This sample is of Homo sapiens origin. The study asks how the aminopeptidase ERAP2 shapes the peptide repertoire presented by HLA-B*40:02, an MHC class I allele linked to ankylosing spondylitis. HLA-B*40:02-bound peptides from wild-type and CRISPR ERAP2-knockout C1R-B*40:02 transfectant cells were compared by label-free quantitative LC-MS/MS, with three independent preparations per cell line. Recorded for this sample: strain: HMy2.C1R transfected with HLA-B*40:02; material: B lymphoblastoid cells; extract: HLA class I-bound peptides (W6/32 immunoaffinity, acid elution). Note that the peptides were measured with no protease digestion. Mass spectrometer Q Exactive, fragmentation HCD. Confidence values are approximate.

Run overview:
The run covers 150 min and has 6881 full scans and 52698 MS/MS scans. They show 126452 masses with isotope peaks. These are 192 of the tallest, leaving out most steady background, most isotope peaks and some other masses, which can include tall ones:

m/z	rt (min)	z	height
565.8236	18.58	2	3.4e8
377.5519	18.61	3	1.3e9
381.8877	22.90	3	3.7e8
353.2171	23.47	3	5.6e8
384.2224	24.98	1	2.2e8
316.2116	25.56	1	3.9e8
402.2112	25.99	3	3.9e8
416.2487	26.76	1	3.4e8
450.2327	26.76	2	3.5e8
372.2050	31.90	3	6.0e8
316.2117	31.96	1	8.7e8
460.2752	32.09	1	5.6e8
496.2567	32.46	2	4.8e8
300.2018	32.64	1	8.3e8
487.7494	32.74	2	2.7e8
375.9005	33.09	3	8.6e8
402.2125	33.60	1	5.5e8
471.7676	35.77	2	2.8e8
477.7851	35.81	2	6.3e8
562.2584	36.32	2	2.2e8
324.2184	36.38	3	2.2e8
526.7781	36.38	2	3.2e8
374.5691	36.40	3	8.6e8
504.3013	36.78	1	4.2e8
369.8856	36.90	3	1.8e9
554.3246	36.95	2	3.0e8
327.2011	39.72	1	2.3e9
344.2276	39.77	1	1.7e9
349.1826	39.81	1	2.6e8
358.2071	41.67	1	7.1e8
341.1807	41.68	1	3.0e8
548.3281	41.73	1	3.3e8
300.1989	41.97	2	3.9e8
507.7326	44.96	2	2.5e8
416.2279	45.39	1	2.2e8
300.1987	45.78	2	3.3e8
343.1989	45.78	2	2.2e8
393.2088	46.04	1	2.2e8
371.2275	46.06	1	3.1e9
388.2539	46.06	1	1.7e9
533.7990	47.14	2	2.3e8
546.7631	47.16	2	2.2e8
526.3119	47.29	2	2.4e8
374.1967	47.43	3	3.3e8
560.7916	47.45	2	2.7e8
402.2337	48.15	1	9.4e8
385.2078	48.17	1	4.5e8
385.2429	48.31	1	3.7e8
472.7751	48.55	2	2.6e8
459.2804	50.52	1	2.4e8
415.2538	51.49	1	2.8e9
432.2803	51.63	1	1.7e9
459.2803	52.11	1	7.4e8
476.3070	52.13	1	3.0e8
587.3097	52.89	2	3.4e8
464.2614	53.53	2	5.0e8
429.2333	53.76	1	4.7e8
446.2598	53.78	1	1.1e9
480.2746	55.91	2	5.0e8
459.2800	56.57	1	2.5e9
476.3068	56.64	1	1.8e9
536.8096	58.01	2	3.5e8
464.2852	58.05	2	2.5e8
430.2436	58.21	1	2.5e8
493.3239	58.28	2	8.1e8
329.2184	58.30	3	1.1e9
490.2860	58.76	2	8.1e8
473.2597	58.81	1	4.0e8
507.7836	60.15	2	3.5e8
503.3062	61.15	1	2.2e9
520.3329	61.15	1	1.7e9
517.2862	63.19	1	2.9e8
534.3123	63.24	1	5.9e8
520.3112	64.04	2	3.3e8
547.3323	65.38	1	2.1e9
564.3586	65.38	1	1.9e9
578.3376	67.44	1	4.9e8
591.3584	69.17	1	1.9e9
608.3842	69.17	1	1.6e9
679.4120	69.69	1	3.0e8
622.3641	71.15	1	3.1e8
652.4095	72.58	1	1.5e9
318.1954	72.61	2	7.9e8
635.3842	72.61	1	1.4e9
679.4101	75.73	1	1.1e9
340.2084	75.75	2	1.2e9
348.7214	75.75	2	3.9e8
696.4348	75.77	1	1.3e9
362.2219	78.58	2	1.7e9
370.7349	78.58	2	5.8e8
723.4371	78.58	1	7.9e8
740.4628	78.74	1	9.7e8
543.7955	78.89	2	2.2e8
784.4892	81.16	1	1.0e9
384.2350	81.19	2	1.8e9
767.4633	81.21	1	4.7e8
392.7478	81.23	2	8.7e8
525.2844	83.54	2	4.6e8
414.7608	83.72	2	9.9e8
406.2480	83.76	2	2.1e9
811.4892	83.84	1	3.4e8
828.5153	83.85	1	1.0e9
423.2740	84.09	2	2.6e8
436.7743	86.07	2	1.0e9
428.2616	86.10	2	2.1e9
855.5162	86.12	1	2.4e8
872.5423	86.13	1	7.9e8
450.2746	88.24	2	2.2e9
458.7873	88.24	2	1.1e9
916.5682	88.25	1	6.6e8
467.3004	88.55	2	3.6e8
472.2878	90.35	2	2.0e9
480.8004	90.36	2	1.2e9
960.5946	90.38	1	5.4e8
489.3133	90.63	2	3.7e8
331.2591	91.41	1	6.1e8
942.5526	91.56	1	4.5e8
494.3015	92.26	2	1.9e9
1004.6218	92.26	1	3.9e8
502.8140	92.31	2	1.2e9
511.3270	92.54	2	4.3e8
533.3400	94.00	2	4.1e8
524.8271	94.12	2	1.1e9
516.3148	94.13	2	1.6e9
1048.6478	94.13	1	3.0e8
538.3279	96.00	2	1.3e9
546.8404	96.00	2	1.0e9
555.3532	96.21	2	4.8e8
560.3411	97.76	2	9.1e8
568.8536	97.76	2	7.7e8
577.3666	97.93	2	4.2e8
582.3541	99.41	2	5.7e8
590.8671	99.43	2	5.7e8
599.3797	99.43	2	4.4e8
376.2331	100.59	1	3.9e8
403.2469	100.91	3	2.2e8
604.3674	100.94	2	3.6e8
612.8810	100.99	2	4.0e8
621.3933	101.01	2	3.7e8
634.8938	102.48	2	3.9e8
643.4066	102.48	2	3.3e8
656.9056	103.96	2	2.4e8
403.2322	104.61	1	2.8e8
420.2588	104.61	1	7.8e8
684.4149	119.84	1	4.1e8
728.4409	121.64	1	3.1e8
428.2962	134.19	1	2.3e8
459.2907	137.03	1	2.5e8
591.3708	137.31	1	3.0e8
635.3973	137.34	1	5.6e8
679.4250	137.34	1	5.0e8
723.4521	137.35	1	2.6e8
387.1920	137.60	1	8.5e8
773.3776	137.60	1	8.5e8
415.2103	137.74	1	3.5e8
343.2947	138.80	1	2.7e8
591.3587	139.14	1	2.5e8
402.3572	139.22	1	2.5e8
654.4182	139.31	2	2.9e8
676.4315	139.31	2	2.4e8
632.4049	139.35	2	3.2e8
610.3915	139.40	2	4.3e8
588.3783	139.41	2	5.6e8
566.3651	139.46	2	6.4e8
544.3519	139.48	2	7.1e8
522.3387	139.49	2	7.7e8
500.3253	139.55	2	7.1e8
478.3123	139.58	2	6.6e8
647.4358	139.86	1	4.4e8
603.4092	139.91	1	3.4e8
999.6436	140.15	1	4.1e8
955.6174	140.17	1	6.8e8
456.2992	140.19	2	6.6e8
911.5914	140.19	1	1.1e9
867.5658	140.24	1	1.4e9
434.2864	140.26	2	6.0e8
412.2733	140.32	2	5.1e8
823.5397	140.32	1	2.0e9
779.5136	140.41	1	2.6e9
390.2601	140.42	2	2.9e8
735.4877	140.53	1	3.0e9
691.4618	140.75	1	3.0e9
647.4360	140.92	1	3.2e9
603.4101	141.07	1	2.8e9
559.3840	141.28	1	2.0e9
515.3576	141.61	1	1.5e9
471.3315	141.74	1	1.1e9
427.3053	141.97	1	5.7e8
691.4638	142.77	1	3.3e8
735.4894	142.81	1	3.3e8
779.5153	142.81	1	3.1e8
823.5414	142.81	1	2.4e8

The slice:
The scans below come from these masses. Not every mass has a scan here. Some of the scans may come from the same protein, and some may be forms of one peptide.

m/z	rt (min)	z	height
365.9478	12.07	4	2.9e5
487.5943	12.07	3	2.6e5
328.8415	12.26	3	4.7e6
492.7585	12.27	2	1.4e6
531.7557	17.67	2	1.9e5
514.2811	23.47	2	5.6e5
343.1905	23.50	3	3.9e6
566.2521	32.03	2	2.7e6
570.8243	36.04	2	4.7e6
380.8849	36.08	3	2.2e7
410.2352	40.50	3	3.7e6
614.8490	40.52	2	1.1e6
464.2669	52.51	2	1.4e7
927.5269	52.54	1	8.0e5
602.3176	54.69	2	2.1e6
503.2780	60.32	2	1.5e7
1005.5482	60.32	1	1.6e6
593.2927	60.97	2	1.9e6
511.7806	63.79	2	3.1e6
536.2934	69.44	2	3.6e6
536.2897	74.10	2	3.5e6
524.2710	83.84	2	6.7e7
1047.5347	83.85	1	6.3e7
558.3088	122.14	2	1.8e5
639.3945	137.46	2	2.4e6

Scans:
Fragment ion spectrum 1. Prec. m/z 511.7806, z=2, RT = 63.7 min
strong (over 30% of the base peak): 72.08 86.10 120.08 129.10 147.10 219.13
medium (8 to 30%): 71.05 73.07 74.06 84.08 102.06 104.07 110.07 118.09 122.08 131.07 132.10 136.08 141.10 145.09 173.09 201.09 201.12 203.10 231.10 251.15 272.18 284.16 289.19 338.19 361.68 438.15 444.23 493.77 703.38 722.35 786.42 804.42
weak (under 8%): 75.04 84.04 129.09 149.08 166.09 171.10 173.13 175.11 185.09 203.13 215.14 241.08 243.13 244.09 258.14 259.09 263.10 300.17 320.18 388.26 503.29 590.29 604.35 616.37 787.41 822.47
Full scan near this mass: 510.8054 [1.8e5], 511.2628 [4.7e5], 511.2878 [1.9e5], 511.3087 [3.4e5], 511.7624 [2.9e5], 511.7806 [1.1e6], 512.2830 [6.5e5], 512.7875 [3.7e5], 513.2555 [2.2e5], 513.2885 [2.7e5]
Possible sequences:
1. AEKNFLTTV 90%
Identified fragments: 118.09: y1, 219.13: y2, 320.18: y3, 822.47: y7, 201.09: b2, 590.29: b5, 703.38: b6, 804.42: b7, 201.12: y2-18, 786.42: b7-18, 444.23: b8-18^2, 173.09: a2, 175.11: internal TT-28, 185.09: internal TT-18, 203.10: internal TT, 215.14: internal LT, 258.14: internal EK, 72.08: Imm-V, 74.06: Imm-T, 84.04: Imm-E-18, 84.08: Imm-K-17, 86.10: Imm-L/I, 102.06: Imm-E, 120.08: Imm-F

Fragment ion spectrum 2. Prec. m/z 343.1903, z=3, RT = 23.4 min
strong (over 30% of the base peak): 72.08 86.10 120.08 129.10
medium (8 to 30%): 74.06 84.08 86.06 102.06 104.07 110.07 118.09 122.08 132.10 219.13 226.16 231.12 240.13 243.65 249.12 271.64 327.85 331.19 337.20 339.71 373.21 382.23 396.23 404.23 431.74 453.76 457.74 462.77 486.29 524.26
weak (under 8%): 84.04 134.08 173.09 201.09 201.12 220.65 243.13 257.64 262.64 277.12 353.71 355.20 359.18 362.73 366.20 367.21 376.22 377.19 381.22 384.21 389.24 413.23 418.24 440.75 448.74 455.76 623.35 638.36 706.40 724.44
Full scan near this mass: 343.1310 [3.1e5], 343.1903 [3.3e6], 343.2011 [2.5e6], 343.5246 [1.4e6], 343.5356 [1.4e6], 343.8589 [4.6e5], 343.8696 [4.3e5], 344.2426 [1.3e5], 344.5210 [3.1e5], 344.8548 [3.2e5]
Possible sequences:
1. FEKHPKEL 99%
Identified fragments: 132.10: y1, 389.24: y3, 486.29: y4, 243.65: y4^2, 623.35: y5, 376.22: y6^2, 440.75: y7^2, 277.12: b2, 271.64: b4^2, 384.21: b6^2, 448.74: b7^2, 243.13: y2-18, 431.74: y7-18^2, 524.26: b4-18, 262.64: b4-18^2, 249.12: a2, 226.16: internal PK, 355.20: internal PKE, 84.04: Imm-E-18, 84.08: Imm-K-17, 86.10: Imm-L/I, 102.06: Imm-E, 110.07: Imm-H, 120.08: Imm-F

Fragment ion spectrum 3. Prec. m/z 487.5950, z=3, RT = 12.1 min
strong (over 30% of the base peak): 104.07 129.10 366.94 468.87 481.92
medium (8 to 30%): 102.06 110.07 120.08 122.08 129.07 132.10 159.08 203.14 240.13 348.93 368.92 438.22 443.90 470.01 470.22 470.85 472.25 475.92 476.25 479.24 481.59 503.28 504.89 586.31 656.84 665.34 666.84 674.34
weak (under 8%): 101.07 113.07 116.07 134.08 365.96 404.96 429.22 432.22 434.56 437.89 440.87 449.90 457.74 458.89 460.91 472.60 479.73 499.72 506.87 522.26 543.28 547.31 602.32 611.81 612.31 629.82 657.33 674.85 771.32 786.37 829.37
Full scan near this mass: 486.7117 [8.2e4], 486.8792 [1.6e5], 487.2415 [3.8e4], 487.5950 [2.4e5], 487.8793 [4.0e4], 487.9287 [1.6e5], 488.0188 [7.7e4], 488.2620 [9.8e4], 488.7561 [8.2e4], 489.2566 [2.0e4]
Possible sequences:
1. KERENEKEKSAL 99%
Identified fragments: 132.10: y1, 203.14: y2, 547.31: y5, 602.32: y10^2, 666.84: y11^2, 543.28: b4, 657.33: b5, 786.37: b6, 457.74: b7^2, 522.26: b8^2, 586.31: b9^2, 629.82: b10^2, 665.34: b11^2, 240.13: b2-18, 656.84: b11-17^2, 481.59: precursor-18^3, 481.92: precursor-17^3, 102.06: Imm-E

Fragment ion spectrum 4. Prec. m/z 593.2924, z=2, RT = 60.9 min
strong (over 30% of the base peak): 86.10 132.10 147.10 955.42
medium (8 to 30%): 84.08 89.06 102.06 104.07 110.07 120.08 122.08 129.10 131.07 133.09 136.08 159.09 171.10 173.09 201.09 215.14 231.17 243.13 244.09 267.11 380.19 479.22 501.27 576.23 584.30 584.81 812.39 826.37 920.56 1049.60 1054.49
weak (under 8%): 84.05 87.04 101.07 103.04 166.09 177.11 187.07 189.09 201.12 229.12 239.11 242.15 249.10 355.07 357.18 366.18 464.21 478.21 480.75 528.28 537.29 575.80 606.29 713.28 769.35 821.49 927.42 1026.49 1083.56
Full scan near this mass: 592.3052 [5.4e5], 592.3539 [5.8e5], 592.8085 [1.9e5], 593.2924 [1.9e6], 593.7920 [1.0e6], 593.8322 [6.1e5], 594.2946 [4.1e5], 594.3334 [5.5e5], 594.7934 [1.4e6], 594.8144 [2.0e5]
Possible sequences:
1. IEHPEYGEVI 99%
Identified fragments: 132.10: y1, 231.17: y2, 243.13: b2, 380.19: b3, 606.29: b5, 769.35: b6, 826.37: b7, 955.42: b8, 478.21: b8^2, 1054.49: b9, 215.14: a2, 927.42: a8, 1026.49: a9, 187.07: internal GE, 201.12: internal EV-28, 229.12: internal EV, 239.11: internal EH-28, 249.10: internal EH-18, 267.11: internal EH, 84.05: Imm-E-18, 86.10: Imm-L/I, 102.06: Imm-E, 110.07: Imm-H, 136.08: Imm-Y

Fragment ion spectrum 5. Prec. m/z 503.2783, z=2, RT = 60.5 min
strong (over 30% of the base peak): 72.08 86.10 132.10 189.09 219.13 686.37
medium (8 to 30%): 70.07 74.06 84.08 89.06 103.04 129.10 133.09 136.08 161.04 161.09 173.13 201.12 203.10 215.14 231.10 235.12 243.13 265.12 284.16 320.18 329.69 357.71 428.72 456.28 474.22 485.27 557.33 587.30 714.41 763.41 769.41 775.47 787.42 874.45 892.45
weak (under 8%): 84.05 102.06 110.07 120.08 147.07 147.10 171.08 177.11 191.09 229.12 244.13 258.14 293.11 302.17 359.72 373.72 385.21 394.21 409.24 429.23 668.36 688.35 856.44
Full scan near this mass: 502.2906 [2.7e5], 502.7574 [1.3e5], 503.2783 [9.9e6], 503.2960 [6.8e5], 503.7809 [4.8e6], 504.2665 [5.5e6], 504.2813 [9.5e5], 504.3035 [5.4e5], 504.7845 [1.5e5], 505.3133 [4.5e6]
Possible sequences:
1. TEKDLVTSL 99%
Identified fragments: 132.10: y1, 219.13: y2, 320.18: y3, 231.10: b2, 474.22: b4, 587.30: b5, 686.37: b6, 787.42: b7, 394.21: b7^2, 874.45: b8, 201.12: y2-18, 302.17: y3-18, 668.36: b6-18, 769.41: b7-18, 385.21: b7-18^2, 856.44: b8-18, 428.72: b8-18^2, 74.06: a1, 203.10: a2, 161.09: internal TS-28, 171.08: internal TS-18, 189.09: internal TS, 229.12: internal DL, 244.13: internal KD, 258.14: internal EK, 429.23: internal DLVT, 456.28: internal KDLV, 72.08: Imm-V, 84.05: Imm-E-18, 84.08: Imm-K-17, 86.10: Imm-L/I, 102.06: Imm-E

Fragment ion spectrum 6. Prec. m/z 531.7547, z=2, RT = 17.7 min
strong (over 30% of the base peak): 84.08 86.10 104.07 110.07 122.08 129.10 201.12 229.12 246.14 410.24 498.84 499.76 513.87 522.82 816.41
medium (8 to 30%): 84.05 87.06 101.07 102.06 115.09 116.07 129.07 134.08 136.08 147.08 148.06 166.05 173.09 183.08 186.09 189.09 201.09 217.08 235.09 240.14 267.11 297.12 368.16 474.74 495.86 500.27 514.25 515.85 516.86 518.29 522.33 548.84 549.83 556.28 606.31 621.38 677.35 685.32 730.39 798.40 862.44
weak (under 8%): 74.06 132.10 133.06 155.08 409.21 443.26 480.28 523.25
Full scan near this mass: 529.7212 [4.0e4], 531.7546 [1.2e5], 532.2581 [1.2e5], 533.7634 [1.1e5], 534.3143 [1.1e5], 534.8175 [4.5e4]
Possible sequences:
1. EAGGAAGSKVSE 90%
Identified fragments: 148.06: y1, 235.09: y2, 606.31: y6, 677.35: y7, 862.44: y10, 201.09: b2, 217.08: y2-18, 183.08: b2-18, 297.12: b4-18, 368.16: b5-18, 102.06: a1, 173.09: a2, 523.25: precursor-17^2, 84.05: Imm-E-18, 84.08: Imm-K-17

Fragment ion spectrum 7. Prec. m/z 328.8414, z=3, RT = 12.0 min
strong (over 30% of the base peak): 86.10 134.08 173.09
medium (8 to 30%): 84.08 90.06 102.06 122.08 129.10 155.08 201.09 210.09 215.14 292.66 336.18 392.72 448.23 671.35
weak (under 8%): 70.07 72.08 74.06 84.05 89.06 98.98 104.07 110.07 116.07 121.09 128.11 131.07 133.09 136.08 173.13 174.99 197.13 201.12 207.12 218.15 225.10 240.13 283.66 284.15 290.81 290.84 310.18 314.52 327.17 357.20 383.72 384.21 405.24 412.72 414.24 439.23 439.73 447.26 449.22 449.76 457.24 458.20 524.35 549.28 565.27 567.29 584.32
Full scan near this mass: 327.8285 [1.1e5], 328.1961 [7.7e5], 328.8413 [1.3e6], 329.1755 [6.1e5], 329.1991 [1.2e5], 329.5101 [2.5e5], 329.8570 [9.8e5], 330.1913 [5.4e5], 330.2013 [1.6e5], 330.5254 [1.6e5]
Possible sequences:
1. AEISHTQKA 99%
Identified fragments: 90.06: y1, 218.15: y2, 447.26: y4, 584.32: y5, 292.66: y5^2, 671.35: y6, 336.18: y6^2, 392.72: y7^2, 457.24: y8^2, 201.09: b2, 448.23: b8^2, 201.12: y2-17, 567.29: y5-17, 283.66: y5-18^2, 284.15: y5-17^2, 327.17: y6-18^2, 383.72: y7-18^2, 439.23: b8-18^2, 439.73: b8-17^2, 173.09: a2, 74.06: Imm-T, 84.05: Imm-E-18, 84.08: Imm-K-17, 86.10: Imm-L/I, 102.06: Imm-E, 110.07: Imm-H

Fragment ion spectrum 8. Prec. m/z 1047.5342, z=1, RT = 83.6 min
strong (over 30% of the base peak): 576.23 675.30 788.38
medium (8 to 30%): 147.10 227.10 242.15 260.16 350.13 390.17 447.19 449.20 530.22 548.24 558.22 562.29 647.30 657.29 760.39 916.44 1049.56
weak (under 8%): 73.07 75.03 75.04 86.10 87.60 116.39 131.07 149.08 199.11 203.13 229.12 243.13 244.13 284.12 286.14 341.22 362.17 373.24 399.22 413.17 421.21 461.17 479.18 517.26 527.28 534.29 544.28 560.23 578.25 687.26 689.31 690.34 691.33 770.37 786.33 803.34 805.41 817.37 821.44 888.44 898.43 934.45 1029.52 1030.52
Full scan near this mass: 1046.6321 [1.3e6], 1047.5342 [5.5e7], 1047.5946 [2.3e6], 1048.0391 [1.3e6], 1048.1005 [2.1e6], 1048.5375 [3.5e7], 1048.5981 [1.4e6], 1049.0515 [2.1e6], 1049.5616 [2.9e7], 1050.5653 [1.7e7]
Possible sequences:
1. PEYGEVIQL 99%
Identified fragments: 260.16: y2, 373.24: y3, 821.44: y7, 227.10: b2, 390.17: b3, 447.19: b4, 576.23: b5, 675.30: b6, 788.38: b7, 916.44: b8, 242.15: y2-18, 558.22: b5-18, 657.29: b6-18, 770.37: b7-18, 898.43: b8-18, 199.11: a2, 362.17: a3, 548.24: a5, 647.30: a6, 760.39: a7, 888.44: a8, 1029.52: precursor-18, 1030.52: precursor-17, 229.12: internal EV, 286.14: internal GEV, 341.22: internal VIQ, 350.13: internal EYG, 399.22: internal GEVI, 449.20: internal YGEV, 479.18: internal EYGE, 86.10: Imm-L/I

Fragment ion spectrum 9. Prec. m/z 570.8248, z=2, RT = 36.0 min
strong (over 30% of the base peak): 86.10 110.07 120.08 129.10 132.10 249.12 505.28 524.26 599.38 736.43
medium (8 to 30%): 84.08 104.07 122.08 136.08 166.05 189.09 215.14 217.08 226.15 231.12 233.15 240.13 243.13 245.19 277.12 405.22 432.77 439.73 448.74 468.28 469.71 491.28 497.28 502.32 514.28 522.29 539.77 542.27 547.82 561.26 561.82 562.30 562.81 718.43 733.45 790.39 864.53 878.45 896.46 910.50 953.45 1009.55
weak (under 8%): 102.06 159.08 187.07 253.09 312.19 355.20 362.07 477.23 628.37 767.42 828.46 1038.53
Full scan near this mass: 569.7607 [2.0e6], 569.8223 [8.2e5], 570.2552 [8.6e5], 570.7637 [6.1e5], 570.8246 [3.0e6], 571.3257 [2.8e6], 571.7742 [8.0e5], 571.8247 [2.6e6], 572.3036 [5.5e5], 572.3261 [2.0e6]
Against scan 2, the neutral mass is about 113.09 Da heavier. Recurring here: scan 2's b2, b7^2 and y1. Shifted by that mass, divided by the ion's charge: that scan's y3 to 502.32 (y4 here), y4 to 599.38 (y5 here), y5 to 736.43 (y6 here), y6^2 to 432.77 (y7^2 here).
Possible sequences:
1. FEKHPKELI 99%
Identified fragments: 132.10: y1, 245.19: y2, 502.32: y4, 599.38: y5, 736.43: y6, 864.53: y7, 432.77: y7^2, 277.12: b2, 405.22: b3, 542.27: b4, 767.42: b6, 896.46: b7, 448.74: b7^2, 1009.55: b8, 505.28: b8^2, 718.43: y6-18, 524.26: b4-18, 878.45: b7-18, 439.73: b7-18^2, 249.12: a2, 561.82: precursor-18^2, 215.14: internal EL-28, 226.15: internal PK, 243.13: internal EL, 355.20: internal PKE, 468.28: internal PKEL, 84.08: Imm-K-17, 86.10: Imm-L/I, 102.06: Imm-E, 110.07: Imm-H, 120.08: Imm-F

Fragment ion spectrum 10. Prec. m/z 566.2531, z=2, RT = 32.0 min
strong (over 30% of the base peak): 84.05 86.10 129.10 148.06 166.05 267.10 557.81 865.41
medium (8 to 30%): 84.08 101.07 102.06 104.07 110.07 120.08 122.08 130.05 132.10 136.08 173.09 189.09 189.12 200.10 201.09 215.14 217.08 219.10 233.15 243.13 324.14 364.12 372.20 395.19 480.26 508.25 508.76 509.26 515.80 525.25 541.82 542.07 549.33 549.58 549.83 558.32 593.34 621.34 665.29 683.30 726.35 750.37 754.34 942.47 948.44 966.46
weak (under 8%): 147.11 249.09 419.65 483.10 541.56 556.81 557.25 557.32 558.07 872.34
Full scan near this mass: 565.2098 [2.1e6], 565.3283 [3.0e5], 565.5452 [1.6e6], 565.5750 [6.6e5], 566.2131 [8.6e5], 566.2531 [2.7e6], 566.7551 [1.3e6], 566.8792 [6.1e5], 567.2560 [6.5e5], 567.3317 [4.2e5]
Possible sequences:
1. LEQHLEDTM[Oxidation] 99%
Identified fragments: 166.05: y1, 267.10: y2, 243.13: b2, 508.25: b4, 621.34: b5, 750.37: b6, 865.41: b7, 966.46: b8, 249.09: y2-18, 364.12: y3-18, 872.34: y7-17, 948.44: b8-18, 215.14: a2, 480.26: a4, 593.34: a5, 557.25: precursor-18^2, 84.05: Imm-E-18, 86.10: Imm-L/I, 101.07: Imm-Q, 102.06: Imm-E, 110.07: Imm-H

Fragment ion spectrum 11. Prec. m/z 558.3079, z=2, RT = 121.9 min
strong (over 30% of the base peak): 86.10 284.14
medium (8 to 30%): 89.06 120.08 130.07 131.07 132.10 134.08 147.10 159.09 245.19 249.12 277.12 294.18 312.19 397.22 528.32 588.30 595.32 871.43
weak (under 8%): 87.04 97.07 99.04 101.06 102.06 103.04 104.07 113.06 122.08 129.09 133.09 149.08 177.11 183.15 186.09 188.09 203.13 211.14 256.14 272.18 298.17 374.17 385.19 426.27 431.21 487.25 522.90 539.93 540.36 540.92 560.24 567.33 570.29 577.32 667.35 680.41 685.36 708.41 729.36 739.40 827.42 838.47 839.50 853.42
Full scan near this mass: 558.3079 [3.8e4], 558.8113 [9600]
Possible sequences:
1. FEPLTPWIL 90%
Identified fragments: 132.10: y1, 245.19: y2, 528.32: y4, 839.50: y7, 277.12: b2, 374.17: b3, 487.25: b4, 588.30: b5, 685.36: b6, 871.43: b7, 570.29: b5-18, 667.35: b6-18, 853.42: b7-18, 249.12: a2, 183.15: internal PL-28, 211.14: internal PL, 256.14: internal PW-28, 284.14: internal PW, 294.18: internal PLT-18, 312.19: internal PLT, 385.19: internal TPW, 397.22: internal PWI, 595.32: internal PLTPW, 708.41: internal PLTPWI, 86.10: Imm-L/I, 102.06: Imm-E, 120.08: Imm-F, 159.09: Imm-W

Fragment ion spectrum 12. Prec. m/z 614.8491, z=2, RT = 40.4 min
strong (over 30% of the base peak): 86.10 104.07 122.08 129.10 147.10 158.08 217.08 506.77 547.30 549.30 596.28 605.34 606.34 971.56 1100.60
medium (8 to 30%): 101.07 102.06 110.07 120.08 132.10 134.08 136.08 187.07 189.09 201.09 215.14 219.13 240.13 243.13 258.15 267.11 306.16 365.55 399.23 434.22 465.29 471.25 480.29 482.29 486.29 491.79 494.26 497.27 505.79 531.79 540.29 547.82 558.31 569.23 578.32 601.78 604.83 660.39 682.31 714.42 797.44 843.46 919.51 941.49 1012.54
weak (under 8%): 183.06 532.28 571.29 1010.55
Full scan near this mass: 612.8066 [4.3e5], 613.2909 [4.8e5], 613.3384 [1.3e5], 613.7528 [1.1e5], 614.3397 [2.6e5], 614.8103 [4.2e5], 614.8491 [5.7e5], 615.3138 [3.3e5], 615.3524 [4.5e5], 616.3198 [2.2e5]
Possible sequences:
1. KEKERPEISL 99%
Identified fragments: 132.10: y1, 219.13: y2, 558.31: y5, 714.42: y6, 843.46: y7, 971.56: y8, 486.29: y8^2, 1100.60: y9, 258.15: b2, 1010.55: b8, 505.79: b8^2, 549.30: b9^2, 240.13: b2-18, 497.27: b4-18, 540.29: b9-18^2, 606.34: precursor-17^2, 86.10: Imm-L/I, 102.06: Imm-E

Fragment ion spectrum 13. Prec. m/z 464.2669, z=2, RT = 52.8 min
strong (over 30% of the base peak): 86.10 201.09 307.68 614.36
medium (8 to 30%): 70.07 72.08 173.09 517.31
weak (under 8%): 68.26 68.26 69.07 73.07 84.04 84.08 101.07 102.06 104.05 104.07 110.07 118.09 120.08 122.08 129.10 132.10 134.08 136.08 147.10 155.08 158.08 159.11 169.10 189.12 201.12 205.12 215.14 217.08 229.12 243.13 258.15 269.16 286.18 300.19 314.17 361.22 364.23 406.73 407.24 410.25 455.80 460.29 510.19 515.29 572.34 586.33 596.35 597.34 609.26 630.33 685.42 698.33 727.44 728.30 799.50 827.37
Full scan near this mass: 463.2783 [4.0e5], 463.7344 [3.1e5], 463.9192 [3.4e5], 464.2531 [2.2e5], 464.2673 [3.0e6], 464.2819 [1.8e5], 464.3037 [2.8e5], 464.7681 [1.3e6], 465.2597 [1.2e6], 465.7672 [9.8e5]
Possible sequences:
1. AEIPGVRSV 99%
Identified fragments: 118.09: y1, 205.12: y2, 361.22: y3, 460.29: y4, 517.31: y5, 614.36: y6, 307.68: y6^2, 727.44: y7, 364.23: y7^2, 201.09: b2, 314.17: b3, 596.35: y6-18, 597.34: y6-17, 173.09: a2, 286.18: a3, 155.08: internal PG, 215.14: internal EI-28, 243.13: internal EI, 410.25: internal PGVR, 70.07: Imm-P, 72.08: Imm-V, 84.04: Imm-E-18, 86.10: Imm-L/I, 102.06: Imm-E

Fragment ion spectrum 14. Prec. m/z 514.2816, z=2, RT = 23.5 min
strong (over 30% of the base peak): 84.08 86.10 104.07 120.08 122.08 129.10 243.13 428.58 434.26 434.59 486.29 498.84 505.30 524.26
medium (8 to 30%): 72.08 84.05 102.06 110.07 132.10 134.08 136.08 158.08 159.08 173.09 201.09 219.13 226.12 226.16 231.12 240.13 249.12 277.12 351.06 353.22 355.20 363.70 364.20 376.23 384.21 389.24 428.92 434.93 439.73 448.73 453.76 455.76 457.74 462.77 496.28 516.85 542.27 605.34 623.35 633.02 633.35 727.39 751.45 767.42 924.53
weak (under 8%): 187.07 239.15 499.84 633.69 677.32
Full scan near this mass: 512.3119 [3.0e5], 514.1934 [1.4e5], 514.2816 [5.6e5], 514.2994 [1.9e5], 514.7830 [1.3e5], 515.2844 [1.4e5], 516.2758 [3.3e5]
The same neutral mass as scan 2, at another charge and at about the same time. Recurring here: that scan's b2, b6^2, b7^2, y1, y3, y4, y5 and y6^2.
Possible sequences:
1. FEKHPKEL 99%
Identified fragments: 132.10: y1, 389.24: y3, 486.29: y4, 623.35: y5, 751.45: y6, 376.23: y6^2, 277.12: b2, 542.27: b4, 767.42: b6, 384.21: b6^2, 448.73: b7^2, 243.13: y2-18, 605.34: y5-18, 524.26: b4-18, 439.73: b7-18^2, 249.12: a2, 355.20: internal PKE, 84.05: Imm-E-18, 84.08: Imm-K-17, 86.10: Imm-L/I, 102.06: Imm-E, 110.07: Imm-H, 120.08: Imm-F

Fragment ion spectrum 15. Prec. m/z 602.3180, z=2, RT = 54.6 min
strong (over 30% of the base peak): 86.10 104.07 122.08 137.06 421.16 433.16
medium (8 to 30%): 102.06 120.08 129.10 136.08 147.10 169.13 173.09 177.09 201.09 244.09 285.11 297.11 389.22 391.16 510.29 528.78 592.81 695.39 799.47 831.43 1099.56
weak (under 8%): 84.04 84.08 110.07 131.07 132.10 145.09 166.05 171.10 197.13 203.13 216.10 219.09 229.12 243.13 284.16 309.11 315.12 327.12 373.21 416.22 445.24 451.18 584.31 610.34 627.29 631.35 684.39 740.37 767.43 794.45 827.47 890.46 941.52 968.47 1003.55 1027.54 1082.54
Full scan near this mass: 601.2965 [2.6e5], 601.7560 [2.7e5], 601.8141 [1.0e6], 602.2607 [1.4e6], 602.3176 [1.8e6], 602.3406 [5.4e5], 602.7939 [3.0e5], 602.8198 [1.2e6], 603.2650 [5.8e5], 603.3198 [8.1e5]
Possible sequences:
1. AELEKLM[Oxidation]PVSA 99%
Identified fragments: 177.09: y2, 373.21: y4, 890.46: y8, 1003.55: y9, 201.09: b2, 684.39: b6, 831.43: b7, 416.22: b7^2, 1027.54: b9, 767.43: b7-64, 173.09: a2, 84.04: Imm-E-18, 84.08: Imm-K-17, 86.10: Imm-L/I, 102.06: Imm-E

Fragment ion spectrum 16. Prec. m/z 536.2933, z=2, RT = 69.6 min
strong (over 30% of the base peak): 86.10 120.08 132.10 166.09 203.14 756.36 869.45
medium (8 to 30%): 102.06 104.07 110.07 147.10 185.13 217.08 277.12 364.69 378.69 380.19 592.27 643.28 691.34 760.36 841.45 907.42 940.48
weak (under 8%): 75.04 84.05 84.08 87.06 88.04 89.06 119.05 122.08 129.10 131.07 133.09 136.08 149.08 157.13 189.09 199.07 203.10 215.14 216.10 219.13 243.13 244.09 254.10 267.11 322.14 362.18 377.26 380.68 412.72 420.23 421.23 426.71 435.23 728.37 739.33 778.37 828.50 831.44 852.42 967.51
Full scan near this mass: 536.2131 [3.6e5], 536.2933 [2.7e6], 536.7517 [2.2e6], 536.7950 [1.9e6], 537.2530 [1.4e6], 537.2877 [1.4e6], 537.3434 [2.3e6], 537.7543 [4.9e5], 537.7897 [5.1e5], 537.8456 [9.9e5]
Possible sequences:
1. NEQRDILAL 98%
Identified fragments: 132.10: y1, 203.14: y2, 828.50: y7, 244.09: b2, 643.28: b5, 322.14: b5^2, 756.36: b6, 378.69: b6^2, 869.45: b7, 435.23: b7^2, 940.48: b8, 185.13: y2-18, 739.33: b6-17, 852.42: b7-17, 426.71: b7-17^2, 87.06: a1, 216.10: a2, 728.37: a6, 841.45: a7, 84.05: Imm-E-18, 86.10: Imm-L/I, 88.04: Imm-D, 102.06: Imm-E

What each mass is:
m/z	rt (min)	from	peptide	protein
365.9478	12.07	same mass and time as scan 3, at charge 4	KERENEKEKSAL	MAP7D1
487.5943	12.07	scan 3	KERENEKEKSAL	MAP7D1
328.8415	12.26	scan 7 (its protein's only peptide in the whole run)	AEISHTQKA	TRB (or a close relative) (rests on one peptide)
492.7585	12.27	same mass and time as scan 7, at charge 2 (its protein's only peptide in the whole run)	AEISHTQKA	TRB (or a close relative) (rests on one peptide)
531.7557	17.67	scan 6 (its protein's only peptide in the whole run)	EAGGAAGSKVSE	DMKN (rests on one peptide)
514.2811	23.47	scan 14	FEKHPKEL	MRPL51
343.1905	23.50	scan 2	FEKHPKEL	MRPL51
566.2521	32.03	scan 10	LEQHLEDTM[Oxidation]	LAMTOR5
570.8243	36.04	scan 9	FEKHPKELI	MRPL51
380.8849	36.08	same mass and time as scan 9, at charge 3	FEKHPKELI	MRPL51
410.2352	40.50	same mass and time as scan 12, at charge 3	KEKERPEISL	PAK1 (or a close relative)
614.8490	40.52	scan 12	KEKERPEISL	PAK1 (or a close relative)
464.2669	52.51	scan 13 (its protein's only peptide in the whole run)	AEIPGVRSV	ISOC1 (rests on one peptide)
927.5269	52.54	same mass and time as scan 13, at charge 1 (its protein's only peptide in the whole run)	AEIPGVRSV	ISOC1 (rests on one peptide)
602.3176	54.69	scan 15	AELEKLM[Oxidation]PVSA	MPHOSPH8
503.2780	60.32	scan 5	TEKDLVTSL	P4HA1
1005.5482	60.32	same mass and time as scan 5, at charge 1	TEKDLVTSL	P4HA1
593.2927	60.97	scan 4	IEHPEYGEVI	EIF1B (or a close relative)
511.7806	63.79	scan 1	AEKNFLTTV	MPHOSPH8
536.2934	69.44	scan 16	NEQRDILAL	THAP11
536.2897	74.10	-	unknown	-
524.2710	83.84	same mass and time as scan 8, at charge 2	PEYGEVIQL	EIF1B (or a close relative)
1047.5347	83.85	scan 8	PEYGEVIQL	EIF1B (or a close relative)
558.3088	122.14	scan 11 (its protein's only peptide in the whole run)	FEPLTPWIL	ILF2 (rests on one peptide)
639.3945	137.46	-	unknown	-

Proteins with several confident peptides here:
- Scans 1 and 15: 2 peptides of M-phase phosphoprotein 8 (MPHOSPH8, Q99549). These scans cover residues 373-383 and 642-650 of its 860 residues.
- Scans 2, 9 and 14: 2 peptides of Large ribosomal subunit protein mL51 (MRPL51, Q4U2R6). These scans cover residues 66-74 of its 128 residues.
- Scans 4 and 8: 2 peptides of Eukaryotic translation initiation factor 1b (EIF1B, O60739). These scans cover residues 74-85 of its 113 residues. Each could also come from a close relative.